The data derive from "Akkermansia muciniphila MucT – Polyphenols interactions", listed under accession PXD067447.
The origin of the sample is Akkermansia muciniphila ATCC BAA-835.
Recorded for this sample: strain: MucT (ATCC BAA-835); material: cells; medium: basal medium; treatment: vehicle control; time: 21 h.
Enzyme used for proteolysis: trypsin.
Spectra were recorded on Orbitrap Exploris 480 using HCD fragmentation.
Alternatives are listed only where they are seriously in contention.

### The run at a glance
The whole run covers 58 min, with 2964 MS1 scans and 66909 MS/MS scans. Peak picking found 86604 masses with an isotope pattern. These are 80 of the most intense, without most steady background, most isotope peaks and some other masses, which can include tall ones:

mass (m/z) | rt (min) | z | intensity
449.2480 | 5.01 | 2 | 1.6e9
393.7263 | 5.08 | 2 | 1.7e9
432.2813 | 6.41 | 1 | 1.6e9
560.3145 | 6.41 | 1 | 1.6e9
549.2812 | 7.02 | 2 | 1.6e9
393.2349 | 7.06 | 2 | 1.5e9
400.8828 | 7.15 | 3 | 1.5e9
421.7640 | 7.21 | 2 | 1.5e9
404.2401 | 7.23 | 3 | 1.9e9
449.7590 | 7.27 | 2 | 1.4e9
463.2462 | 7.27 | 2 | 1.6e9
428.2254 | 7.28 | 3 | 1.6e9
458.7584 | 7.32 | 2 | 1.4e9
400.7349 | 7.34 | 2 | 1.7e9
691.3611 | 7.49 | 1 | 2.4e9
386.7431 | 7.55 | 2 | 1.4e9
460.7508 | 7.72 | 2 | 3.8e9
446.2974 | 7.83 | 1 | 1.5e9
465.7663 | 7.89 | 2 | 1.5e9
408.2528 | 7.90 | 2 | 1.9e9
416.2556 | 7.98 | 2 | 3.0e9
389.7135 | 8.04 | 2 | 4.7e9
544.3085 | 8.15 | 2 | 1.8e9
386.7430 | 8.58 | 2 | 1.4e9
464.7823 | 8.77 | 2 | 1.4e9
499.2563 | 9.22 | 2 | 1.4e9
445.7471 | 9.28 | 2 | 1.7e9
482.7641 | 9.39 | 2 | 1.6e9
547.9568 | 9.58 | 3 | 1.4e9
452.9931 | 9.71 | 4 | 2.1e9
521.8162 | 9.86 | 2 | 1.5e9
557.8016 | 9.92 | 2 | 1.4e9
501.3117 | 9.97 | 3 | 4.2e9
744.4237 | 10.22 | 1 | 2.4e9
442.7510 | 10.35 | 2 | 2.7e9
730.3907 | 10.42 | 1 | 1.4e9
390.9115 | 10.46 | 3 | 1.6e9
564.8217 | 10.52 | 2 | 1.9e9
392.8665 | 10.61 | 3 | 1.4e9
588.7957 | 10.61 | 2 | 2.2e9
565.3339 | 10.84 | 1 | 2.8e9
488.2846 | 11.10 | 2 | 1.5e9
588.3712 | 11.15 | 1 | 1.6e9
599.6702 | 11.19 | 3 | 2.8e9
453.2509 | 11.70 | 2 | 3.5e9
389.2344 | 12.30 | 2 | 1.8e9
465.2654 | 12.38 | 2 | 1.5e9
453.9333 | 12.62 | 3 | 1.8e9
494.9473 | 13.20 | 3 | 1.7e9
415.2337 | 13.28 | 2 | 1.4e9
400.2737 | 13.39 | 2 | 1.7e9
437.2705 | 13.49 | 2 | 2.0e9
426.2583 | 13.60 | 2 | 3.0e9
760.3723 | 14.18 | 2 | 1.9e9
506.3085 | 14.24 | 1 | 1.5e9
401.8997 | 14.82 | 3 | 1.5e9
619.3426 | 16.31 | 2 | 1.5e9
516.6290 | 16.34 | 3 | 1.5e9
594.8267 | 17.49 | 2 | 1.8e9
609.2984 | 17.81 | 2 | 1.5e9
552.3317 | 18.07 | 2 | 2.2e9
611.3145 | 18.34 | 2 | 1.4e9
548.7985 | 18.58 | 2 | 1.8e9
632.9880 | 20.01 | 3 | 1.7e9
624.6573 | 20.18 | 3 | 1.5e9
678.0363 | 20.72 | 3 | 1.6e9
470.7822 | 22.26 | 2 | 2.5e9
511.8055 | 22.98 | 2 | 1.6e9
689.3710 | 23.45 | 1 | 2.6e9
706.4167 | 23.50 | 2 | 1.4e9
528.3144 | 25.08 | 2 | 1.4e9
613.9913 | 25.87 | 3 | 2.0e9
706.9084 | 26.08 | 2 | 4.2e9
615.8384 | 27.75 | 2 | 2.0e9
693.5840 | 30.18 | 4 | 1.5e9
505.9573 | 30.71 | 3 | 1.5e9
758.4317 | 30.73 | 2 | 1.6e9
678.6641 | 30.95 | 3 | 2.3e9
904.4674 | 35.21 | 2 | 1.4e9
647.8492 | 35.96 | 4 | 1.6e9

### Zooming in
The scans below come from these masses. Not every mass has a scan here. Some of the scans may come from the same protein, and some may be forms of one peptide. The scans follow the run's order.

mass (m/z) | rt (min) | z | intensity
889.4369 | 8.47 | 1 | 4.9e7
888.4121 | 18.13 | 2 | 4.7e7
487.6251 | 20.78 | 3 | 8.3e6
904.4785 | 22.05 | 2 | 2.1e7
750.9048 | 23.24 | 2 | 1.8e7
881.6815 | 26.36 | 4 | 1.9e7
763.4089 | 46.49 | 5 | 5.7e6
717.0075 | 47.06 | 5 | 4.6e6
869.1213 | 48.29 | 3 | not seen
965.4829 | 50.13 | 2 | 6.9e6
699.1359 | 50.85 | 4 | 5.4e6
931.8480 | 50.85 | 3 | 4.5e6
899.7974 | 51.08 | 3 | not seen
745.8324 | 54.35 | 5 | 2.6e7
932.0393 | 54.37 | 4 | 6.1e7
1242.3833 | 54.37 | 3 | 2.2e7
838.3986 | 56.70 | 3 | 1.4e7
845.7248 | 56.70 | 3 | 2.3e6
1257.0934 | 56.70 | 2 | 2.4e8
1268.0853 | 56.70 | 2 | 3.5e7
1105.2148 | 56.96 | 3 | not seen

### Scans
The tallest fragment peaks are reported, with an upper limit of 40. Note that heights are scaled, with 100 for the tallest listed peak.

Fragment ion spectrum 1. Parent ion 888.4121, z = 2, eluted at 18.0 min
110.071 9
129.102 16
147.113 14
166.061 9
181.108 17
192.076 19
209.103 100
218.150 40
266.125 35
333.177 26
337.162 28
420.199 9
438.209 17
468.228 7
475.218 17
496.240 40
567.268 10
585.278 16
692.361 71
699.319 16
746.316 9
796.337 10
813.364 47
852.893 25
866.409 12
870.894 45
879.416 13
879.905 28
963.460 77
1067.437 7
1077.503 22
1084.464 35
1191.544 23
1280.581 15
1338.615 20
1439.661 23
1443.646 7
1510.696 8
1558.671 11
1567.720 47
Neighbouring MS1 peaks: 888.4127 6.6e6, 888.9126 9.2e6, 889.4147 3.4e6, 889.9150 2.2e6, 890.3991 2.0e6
Candidate: none found

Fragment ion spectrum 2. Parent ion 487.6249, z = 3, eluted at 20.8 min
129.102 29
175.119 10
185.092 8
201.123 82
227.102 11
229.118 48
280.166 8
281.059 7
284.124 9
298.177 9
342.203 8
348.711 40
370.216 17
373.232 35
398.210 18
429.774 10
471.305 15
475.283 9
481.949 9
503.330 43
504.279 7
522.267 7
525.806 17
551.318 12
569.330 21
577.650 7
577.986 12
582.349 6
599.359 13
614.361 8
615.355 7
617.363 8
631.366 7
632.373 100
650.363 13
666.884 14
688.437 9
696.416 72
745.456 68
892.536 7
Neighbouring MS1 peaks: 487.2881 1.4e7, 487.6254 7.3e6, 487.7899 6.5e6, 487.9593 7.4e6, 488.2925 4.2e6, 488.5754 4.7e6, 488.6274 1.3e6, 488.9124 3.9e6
Candidate: PSLLTGPVPQAKPR
P(correct): 99%
Source protein: DNA-directed RNA polymerase subunit alpha (rpoA, B2UL53)
Marked peaks: y6 696.416, y6²⁺ 348.711, b6 569.330, y10²⁺ 525.806, y4 471.305, y5 599.359, b6-H2O 551.318, y1 175.119, y9²⁺ 475.283, p-NH3³⁺ 481.949, b3 298.177, b3-H2O 280.166, b2 185.092, y8 892.536, y11²⁺ 582.349

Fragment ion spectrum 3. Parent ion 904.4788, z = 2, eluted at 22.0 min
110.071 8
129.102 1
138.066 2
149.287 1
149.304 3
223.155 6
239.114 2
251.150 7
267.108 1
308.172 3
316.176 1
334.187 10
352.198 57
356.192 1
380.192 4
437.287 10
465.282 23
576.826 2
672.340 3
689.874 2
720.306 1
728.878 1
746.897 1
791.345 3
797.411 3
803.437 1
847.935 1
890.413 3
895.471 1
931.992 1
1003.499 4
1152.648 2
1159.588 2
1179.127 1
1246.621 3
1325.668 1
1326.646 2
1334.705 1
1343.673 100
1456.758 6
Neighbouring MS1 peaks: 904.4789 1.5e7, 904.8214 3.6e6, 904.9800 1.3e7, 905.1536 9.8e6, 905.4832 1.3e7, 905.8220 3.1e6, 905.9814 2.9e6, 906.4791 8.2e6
Candidate: LTHLSEVAHIGSSLGMR
P(correct): 75%
Marked peaks: y13 1343.673, b3 352.198, b4 465.282, b3-H2O 334.187, a4 437.287, Imm-H 110.071, HL internal 251.150, HL-CO internal 223.155, y14 1456.758, VAH internal 308.172, y15²⁺ 797.411, y13²⁺ 672.340, y13-NH3 1326.646, TH internal 239.114, y14²⁺ 728.878, y13-H2O 1325.668, y16²⁺ 847.935, p-H2O²⁺ 895.471

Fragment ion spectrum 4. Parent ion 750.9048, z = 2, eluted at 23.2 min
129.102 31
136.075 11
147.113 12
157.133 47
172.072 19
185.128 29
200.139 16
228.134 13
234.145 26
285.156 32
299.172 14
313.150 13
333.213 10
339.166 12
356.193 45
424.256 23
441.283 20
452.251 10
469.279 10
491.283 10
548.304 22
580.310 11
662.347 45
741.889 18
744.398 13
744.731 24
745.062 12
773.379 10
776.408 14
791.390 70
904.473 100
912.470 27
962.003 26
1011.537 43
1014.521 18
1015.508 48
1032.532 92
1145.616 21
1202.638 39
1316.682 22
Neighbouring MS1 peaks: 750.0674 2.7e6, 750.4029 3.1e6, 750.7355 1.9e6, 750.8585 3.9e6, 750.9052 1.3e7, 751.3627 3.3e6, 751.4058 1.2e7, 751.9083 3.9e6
Candidate: ALNGLQLENGGTVSK
P(correct): 99%
Source protein: GTP cyclohydrolase 1 type 2 homolog (Amuc_0007, B2UL65)
Marked peaks: y9 904.473, y10 1032.532, y8 791.390, y10-NH3 1015.508, a2 157.133, b4 356.193, y7 662.347, y12 1202.638, LNG internal 285.156, y1-H2O 129.102, b2 185.128, y2 234.145, y13 1316.682, y6 548.304, y11 1145.616, a5 441.283, NG internal 172.072, y10-H2O 1014.521, LN-CO internal 200.139, b3 299.172, LN internal 228.134, y1 147.113, b4-NH3 339.166, b6-NH3 580.310, y8-H2O 773.379, y3 333.213, y5 491.283, b5 469.279, b5-NH3 452.251

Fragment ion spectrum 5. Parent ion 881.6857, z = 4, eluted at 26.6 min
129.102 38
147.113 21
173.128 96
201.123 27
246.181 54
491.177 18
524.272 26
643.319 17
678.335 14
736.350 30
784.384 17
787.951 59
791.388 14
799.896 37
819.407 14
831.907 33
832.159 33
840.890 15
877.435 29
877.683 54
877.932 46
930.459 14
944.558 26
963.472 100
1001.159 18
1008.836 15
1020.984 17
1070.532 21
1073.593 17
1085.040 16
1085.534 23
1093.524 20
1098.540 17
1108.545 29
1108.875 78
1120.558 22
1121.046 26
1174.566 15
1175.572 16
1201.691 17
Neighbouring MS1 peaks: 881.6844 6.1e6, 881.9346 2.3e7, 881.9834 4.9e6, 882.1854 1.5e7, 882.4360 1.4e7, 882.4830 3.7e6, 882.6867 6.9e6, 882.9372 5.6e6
Candidate: SLNGQWKFHWAKDPQSRPADFYKPDYDVK
P(correct): 90%
Source protein: beta-galactosidase (Amuc_0824, B2UQC2)
Marked peaks: y16²⁺ 963.472, a2 173.128, y27³⁺ iso1 1108.875, p-NH3⁴⁺ iso1 877.683, y2 246.181, p-NH3⁴⁺ iso2 877.932, y1-H2O 129.102, b13²⁺ 799.896, y6 736.350, p-NH3⁴⁺ 877.435, y27³⁺ 1108.545, b2 201.123, y4 524.272, y18²⁺ iso1 1085.534, y19²⁺ 1120.558, y26³⁺ 1070.532, y1 147.113, b27³⁺ 1093.524, PDYD internal 491.177, y17²⁺ 1020.984, b9 1098.540, y18²⁺ 1085.040, b20²⁺ 1175.572, y24³⁺ 1008.836, y9 1174.566, b13-NH3²⁺ 791.388, b11²⁺ 678.335

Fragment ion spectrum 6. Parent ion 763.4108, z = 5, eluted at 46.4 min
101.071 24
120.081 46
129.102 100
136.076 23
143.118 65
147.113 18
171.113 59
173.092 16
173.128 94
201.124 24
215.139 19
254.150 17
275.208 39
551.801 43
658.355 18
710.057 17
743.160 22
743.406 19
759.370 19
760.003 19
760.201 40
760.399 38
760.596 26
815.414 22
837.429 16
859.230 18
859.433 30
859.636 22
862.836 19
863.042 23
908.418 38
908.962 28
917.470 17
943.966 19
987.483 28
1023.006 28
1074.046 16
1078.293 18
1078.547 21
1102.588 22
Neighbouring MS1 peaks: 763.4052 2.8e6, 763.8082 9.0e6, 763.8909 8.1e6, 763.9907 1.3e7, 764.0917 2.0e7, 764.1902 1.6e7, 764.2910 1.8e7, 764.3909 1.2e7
Candidate: no confident match

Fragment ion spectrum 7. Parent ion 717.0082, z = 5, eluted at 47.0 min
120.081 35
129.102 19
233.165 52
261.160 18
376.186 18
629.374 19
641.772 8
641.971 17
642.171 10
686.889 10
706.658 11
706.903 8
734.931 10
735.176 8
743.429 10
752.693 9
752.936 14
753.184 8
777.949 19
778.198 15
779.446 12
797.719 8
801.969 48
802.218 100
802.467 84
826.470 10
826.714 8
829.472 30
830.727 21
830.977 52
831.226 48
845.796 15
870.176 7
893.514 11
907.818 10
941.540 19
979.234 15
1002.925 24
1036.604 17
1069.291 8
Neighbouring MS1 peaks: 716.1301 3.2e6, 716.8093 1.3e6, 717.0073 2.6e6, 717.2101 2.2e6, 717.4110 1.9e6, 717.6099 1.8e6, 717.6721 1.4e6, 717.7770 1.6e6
Candidate: unassigned

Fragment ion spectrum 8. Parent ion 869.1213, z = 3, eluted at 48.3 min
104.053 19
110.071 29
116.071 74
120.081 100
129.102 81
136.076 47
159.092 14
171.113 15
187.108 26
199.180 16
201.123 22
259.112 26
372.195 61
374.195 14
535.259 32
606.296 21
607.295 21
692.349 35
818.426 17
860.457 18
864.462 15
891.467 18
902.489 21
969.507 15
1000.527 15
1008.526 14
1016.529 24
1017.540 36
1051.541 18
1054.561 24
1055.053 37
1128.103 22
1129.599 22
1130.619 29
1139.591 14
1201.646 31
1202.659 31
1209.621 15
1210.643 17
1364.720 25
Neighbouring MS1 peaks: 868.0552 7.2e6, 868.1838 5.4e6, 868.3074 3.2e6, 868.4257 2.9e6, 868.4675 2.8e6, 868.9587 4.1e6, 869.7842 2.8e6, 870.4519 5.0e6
Candidate: no reliable match

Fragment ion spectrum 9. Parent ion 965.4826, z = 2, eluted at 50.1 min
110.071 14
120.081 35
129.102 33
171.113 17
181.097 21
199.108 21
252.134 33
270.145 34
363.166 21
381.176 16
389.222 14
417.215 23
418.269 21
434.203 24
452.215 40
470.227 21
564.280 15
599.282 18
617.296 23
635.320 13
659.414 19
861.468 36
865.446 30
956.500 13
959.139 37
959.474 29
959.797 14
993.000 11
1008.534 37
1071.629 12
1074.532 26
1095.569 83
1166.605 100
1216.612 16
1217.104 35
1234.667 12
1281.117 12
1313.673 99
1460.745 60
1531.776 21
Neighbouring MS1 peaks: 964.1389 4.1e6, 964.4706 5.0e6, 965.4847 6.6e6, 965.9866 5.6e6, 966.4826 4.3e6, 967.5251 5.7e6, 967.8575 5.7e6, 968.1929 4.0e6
Candidate: EAPTAFFASFSDLQSALK
P(correct): 99%
Source protein: beta-galactosidase (Amuc_0824, B2UQC2)
Marked peaks: y11 1166.605, y12 1313.673, y10 1095.569, y13 1460.745, b5-H2O 452.215, y9 1008.534, y8 861.468, Imm-F 120.081, a3 270.145, y1-H2O 129.102, y16²⁺ 865.446, b6 617.296, PTAF internal 417.215, PT-H2O internal 181.097, y4 418.269, PT internal 199.108, y14 1531.776, b5 470.227, y6 659.414, b6-H2O 599.282, PT-CO internal 171.113, b4-H2O 381.176, PTAFF internal 564.280, PTAFFA internal 635.320

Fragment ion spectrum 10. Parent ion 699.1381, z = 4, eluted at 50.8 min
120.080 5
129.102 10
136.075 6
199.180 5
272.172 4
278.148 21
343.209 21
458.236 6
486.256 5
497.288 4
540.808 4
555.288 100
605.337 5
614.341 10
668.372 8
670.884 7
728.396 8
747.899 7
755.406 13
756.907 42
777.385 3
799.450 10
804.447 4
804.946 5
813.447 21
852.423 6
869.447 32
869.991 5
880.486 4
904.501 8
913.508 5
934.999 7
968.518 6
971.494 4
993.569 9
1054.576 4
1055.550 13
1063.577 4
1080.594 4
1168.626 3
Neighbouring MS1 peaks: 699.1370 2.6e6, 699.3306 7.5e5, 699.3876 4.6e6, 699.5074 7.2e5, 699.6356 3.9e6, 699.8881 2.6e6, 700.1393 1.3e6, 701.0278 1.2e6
Candidate: SKIELHTAISFLDGILSVNSIPDAPR
P(correct): 98%
Source protein: GTP cyclohydrolase 1 type 2 homolog (Amuc_0007, B2UL65)
Marked peaks: y5 555.288, b14²⁺ 756.907, y8 869.447, y3 343.209, b15²⁺ 813.447, y5²⁺ 278.148, y7 755.406, y10 1055.550, b11²⁺ 614.341, b9 993.569, y6 668.372, b17-H2O²⁺ 904.501, b13²⁺ 728.396, b12²⁺ 670.884, b14-H2O²⁺ 747.899, y9 968.518, y4 458.236, y8-NH3 852.423, b17²⁺ 913.508, b16²⁺ 869.991, b11-H2O²⁺ 605.337, Imm-F 120.080, b15-H2O²⁺ iso1 804.946, b8 880.486, y2 272.172, b15-H2O²⁺ 804.447, b20²⁺ 1063.577, b10 1080.594, b10²⁺ 540.808, b20-H2O²⁺ 1054.576, b9²⁺ 497.288, y11 1168.626

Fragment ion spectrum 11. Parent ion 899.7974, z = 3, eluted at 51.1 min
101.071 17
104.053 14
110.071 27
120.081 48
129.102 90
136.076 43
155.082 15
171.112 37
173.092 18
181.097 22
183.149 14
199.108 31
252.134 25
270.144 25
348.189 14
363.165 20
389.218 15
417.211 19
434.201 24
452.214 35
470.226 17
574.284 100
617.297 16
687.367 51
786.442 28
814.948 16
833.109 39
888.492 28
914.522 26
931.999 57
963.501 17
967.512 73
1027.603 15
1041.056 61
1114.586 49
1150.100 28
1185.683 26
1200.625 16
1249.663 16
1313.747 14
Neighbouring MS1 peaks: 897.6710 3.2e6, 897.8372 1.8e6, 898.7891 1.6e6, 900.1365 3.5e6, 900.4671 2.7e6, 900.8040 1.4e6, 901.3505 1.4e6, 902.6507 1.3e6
Compared with scan 9, this peptide measures about 767.42 Da heavier. Shared peaks include scan 9's b5 and b6. Moved by the same mass: scan 9's y4 to 1185.683 (y11 here).
Candidate: EAPTAFFASFSDLQSALKVLPENSK
P(correct): 99%
Source protein: beta-galactosidase (Amuc_0824, B2UQC2)
Marked peaks: y5 574.284, y1-H2O 129.102, y18²⁺ 967.512, y19²⁺ 1041.056, y17²⁺ 931.999, y6 687.367, y20²⁺ 1114.586, Imm-F 120.081, y23³⁺ 833.109, PT-CO internal 171.112, b5-H2O 452.214, PT internal 199.108, y7 786.442, y21²⁺ 1150.100, y16²⁺ 888.492, y8 914.522, y11 1185.683, a3 270.144, PT-H2O internal 181.097, PTAF internal 417.211, a2 173.092, Imm-Q 101.071, b5 470.226, b6 617.297, y15²⁺ 814.948, y22²⁺ 1200.625, y9 1027.603, y3 348.189, y12 1313.747

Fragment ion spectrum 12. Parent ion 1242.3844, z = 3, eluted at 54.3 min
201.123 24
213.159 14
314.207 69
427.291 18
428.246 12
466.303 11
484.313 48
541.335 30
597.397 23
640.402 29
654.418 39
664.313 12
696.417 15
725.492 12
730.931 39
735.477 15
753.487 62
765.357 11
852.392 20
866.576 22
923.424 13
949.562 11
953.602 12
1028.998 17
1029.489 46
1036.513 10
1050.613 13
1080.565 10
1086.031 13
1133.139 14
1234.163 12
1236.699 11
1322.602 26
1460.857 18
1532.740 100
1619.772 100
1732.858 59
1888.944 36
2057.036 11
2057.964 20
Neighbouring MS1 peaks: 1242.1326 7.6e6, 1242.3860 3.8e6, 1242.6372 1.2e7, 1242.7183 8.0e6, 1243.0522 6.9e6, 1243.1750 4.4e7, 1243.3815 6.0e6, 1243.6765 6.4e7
Candidate: SLNEIKDKLLELGLSLGVQVDPSLLTGPVPQAKPR
P(correct): 60%
Source protein: DNA-directed RNA polymerase subunit alpha (rpoA, B2UL53), if the peptide is right
Marked peaks: y14²⁺ 730.931, b2 201.123, y14 1460.857, y6 696.417, b21²⁺ 1133.139, y10 1050.613, p-NH3³⁺ 1236.699, y9 949.562
Another precursor seems to contribute: IVITGIGVISPLGNDLASTWEAMK (2+), giving b2 213.159, b4 427.291, b5 484.313, b6 597.397, b7 654.418, y5 664.313, b8 753.487, y6 765.357, y7 852.392, b9 866.576, y8 923.424, b10 953.602, y9 1036.513, y12 1322.602, y14 1532.740, y15 1619.772, y16 1732.858, y18 1888.944

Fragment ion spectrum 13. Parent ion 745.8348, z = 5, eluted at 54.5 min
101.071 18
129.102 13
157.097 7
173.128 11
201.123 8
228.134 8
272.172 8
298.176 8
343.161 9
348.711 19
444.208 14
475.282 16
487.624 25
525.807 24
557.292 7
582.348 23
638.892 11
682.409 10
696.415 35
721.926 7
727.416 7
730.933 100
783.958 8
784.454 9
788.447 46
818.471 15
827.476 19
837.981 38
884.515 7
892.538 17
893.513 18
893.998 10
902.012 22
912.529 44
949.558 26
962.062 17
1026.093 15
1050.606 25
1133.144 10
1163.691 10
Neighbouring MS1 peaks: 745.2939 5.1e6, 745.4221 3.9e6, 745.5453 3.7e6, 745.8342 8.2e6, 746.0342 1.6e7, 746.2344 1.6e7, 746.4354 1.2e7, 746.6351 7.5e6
Compared with scan 2, the neutral mass is about 2264.28 Da heavier. Recurring here: scan 2's y6, y6²⁺, y8, y9²⁺, y10²⁺ and y11²⁺.
Candidate: SLNEIKDKLLELGLSLGVQVDPSLLTGPVPQAKPR
P(correct): 99%
Source protein: DNA-directed RNA polymerase subunit alpha (rpoA, B2UL53)
Marked peaks: y14²⁺ 730.933, y15²⁺ 788.447, b17²⁺ 912.529, y16²⁺ 837.981, y6 696.415, y9 949.558, y10 1050.606, y14³⁺ 487.624, y10²⁺ 525.807, y11²⁺ 582.348, y17²⁺ 902.012, y6²⁺ 348.711, b15²⁺ 827.476, Imm-Q 101.071, y8 892.538, b18²⁺ 962.062, y9²⁺ 475.282, b15-H2O²⁺ 818.471, b19²⁺ 1026.093, b4 444.208, GV-CO internal 129.102, a2 173.128, y12²⁺ 638.892, y13²⁺ 682.409, b21²⁺ 1133.144, y11 1163.691, QVD internal 343.161, b14²⁺ iso1 784.454, y2 272.172, LN internal 228.134, b2 201.123, b14²⁺ 783.958, PSL internal 298.176, b5 557.292, b13²⁺ 727.416, y14-H2O²⁺ 721.926, GV internal 157.097

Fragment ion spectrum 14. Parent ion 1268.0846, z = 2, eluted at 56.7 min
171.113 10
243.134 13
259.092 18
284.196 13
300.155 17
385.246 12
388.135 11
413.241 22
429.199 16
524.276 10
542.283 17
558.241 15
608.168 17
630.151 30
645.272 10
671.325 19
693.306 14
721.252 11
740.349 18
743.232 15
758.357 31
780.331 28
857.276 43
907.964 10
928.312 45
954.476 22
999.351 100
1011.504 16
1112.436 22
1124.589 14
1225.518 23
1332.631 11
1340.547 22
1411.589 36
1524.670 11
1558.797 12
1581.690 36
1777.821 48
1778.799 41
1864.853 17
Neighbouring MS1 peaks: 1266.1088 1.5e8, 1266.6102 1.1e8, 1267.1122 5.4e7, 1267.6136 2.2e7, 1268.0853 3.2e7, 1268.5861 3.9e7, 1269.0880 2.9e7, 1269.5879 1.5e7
Candidate: LGLEEESPVGLADLIAANIEDDDD and a sodium ion in place of a proton (+21.982 Da), position not fixed by the fragments
P(correct): 90%
Source protein: DNA-directed RNA polymerase subunit alpha (rpoA, B2UL53)
Marked peaks: y9 999.351, y17 1777.821, y8 928.312, y7 857.276, y15 1581.690, y13 1411.589, b7 758.357, y5 630.151, y11 1225.518, y12 1340.547, y10 1112.436, b9 954.476, b4 413.241, b6 671.325, b7-H2O 740.349, EE internal 259.092, b5 542.283, y18 1864.853, GLE internal 300.155, GLEE internal 429.199, b10 1011.504, y6 743.232, b11 1124.589, b3 284.196, LE internal 243.134, a4 385.246, EEE internal 388.135, y14 1524.670, b2 171.113, b5-H2O 524.276

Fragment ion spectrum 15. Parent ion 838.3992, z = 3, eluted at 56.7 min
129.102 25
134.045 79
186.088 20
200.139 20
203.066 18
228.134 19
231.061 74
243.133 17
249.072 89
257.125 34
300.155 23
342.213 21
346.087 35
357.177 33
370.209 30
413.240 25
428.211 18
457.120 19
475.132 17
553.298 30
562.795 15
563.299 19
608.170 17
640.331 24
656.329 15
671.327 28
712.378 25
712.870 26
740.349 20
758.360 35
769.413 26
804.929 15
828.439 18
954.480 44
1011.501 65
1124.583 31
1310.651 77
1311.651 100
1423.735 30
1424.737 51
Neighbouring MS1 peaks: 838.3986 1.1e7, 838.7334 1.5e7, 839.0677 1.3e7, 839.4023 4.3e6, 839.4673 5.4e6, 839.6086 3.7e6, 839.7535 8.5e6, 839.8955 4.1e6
Against scan 14, the neutral mass is about 21.98 Da lighter. The peaks in common include that scan's b4, b6, b7, b9, b10 and b11. Shifted by that mass: that scan's y5 to 608.170.
Candidate: LGLEEESPVGLADLIAANIEDDDD
P(correct): 90%
Source protein: DNA-directed RNA polymerase subunit alpha (rpoA, B2UL53)
Marked peaks: b13 iso1 1311.651, y2 249.072, y1 134.045, b13 1310.651, y2-H2O 231.061, b10 1011.501, b9 954.480, y3-H2O 346.087, b7 758.360, AAN internal 257.125, NIE internal 357.177, b11 1124.583, IAAN internal 370.209, b14 1423.735, PVGLAD internal 553.298, b6 671.327, b4 413.240, GLE internal 300.155, NI-CO internal 200.139, b7-H2O 740.349, AN internal 186.088, NI internal 228.134, y5 608.170, LE internal 243.133, EDDD internal 475.132

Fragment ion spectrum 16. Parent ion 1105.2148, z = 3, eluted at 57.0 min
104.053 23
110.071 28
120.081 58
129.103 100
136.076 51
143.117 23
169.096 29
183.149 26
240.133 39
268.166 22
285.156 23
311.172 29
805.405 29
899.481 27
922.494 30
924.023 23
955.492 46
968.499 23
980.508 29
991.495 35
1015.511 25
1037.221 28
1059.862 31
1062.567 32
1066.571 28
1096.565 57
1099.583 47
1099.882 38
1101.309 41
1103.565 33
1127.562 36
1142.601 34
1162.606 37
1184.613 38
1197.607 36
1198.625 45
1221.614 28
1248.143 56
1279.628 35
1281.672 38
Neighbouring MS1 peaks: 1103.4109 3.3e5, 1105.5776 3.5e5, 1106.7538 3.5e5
Candidate: unassigned

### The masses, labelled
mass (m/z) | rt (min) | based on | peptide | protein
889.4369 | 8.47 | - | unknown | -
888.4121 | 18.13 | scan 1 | unknown | -
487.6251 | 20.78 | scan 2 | PSLLTGPVPQAKPR | rpoA
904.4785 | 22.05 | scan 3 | LTHLSEVAHIGSSLGMR (uncertain) | -
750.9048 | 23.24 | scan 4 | ALNGLQLENGGTVSK | GTP cyclohydrolase 1 type 2 homolog (B2UL65)
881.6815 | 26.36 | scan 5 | SLNGQWKFHWAKDPQSRPADFYKPDYDVK | beta-galactosidase (B2UQC2)
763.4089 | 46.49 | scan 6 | unknown | -
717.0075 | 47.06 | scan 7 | unknown | -
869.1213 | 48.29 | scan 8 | unknown | -
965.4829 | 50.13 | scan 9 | EAPTAFFASFSDLQSALK | beta-galactosidase (B2UQC2)
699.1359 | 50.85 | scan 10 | SKIELHTAISFLDGILSVNSIPDAPR | GTP cyclohydrolase 1 type 2 homolog (B2UL65)
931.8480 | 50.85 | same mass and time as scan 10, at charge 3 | SKIELHTAISFLDGILSVNSIPDAPR | GTP cyclohydrolase 1 type 2 homolog (B2UL65)
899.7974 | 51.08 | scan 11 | EAPTAFFASFSDLQSALKVLPENSK | beta-galactosidase (B2UQC2)
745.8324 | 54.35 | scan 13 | SLNEIKDKLLELGLSLGVQVDPSLLTGPVPQAKPR | rpoA
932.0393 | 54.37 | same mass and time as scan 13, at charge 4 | SLNEIKDKLLELGLSLGVQVDPSLLTGPVPQAKPR | rpoA
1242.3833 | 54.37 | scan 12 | SLNEIKDKLLELGLSLGVQVDPSLLTGPVPQAKPR (uncertain) | rpoA, if the peptide is right
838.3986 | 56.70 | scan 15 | LGLEEESPVGLADLIAANIEDDDD | rpoA
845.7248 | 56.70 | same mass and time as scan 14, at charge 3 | LGLEEESPVGLADLIAANIEDDDD plus a sodium ion in place of a proton (+21.982 Da), site not determined | rpoA
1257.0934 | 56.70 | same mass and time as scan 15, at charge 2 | LGLEEESPVGLADLIAANIEDDDD | rpoA
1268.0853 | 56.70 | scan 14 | LGLEEESPVGLADLIAANIEDDDD with a sodium ion in place of a proton (+21.982 Da) (unlocalised) | rpoA
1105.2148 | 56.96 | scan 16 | unknown | -

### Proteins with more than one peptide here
- Scans 2, 13, 14 and 15: 3 peptides of DNA-directed RNA polymerase subunit alpha (rpoA, B2UL53). These scans cover residues 316-374 of its 374 residues. Scan 12 may belong here too.
- Scans 4 and 10: 2 peptides of GTP cyclohydrolase 1 type 2 homolog (Amuc_0007, B2UL65). These scans cover residues 2-42 of its 259 residues.
- Scans 5, 9 and 11: 3 peptides of beta-galactosidase (Amuc_0824, B2UQC2). These scans cover residues 51-75 and 79-107 of its 1264 residues.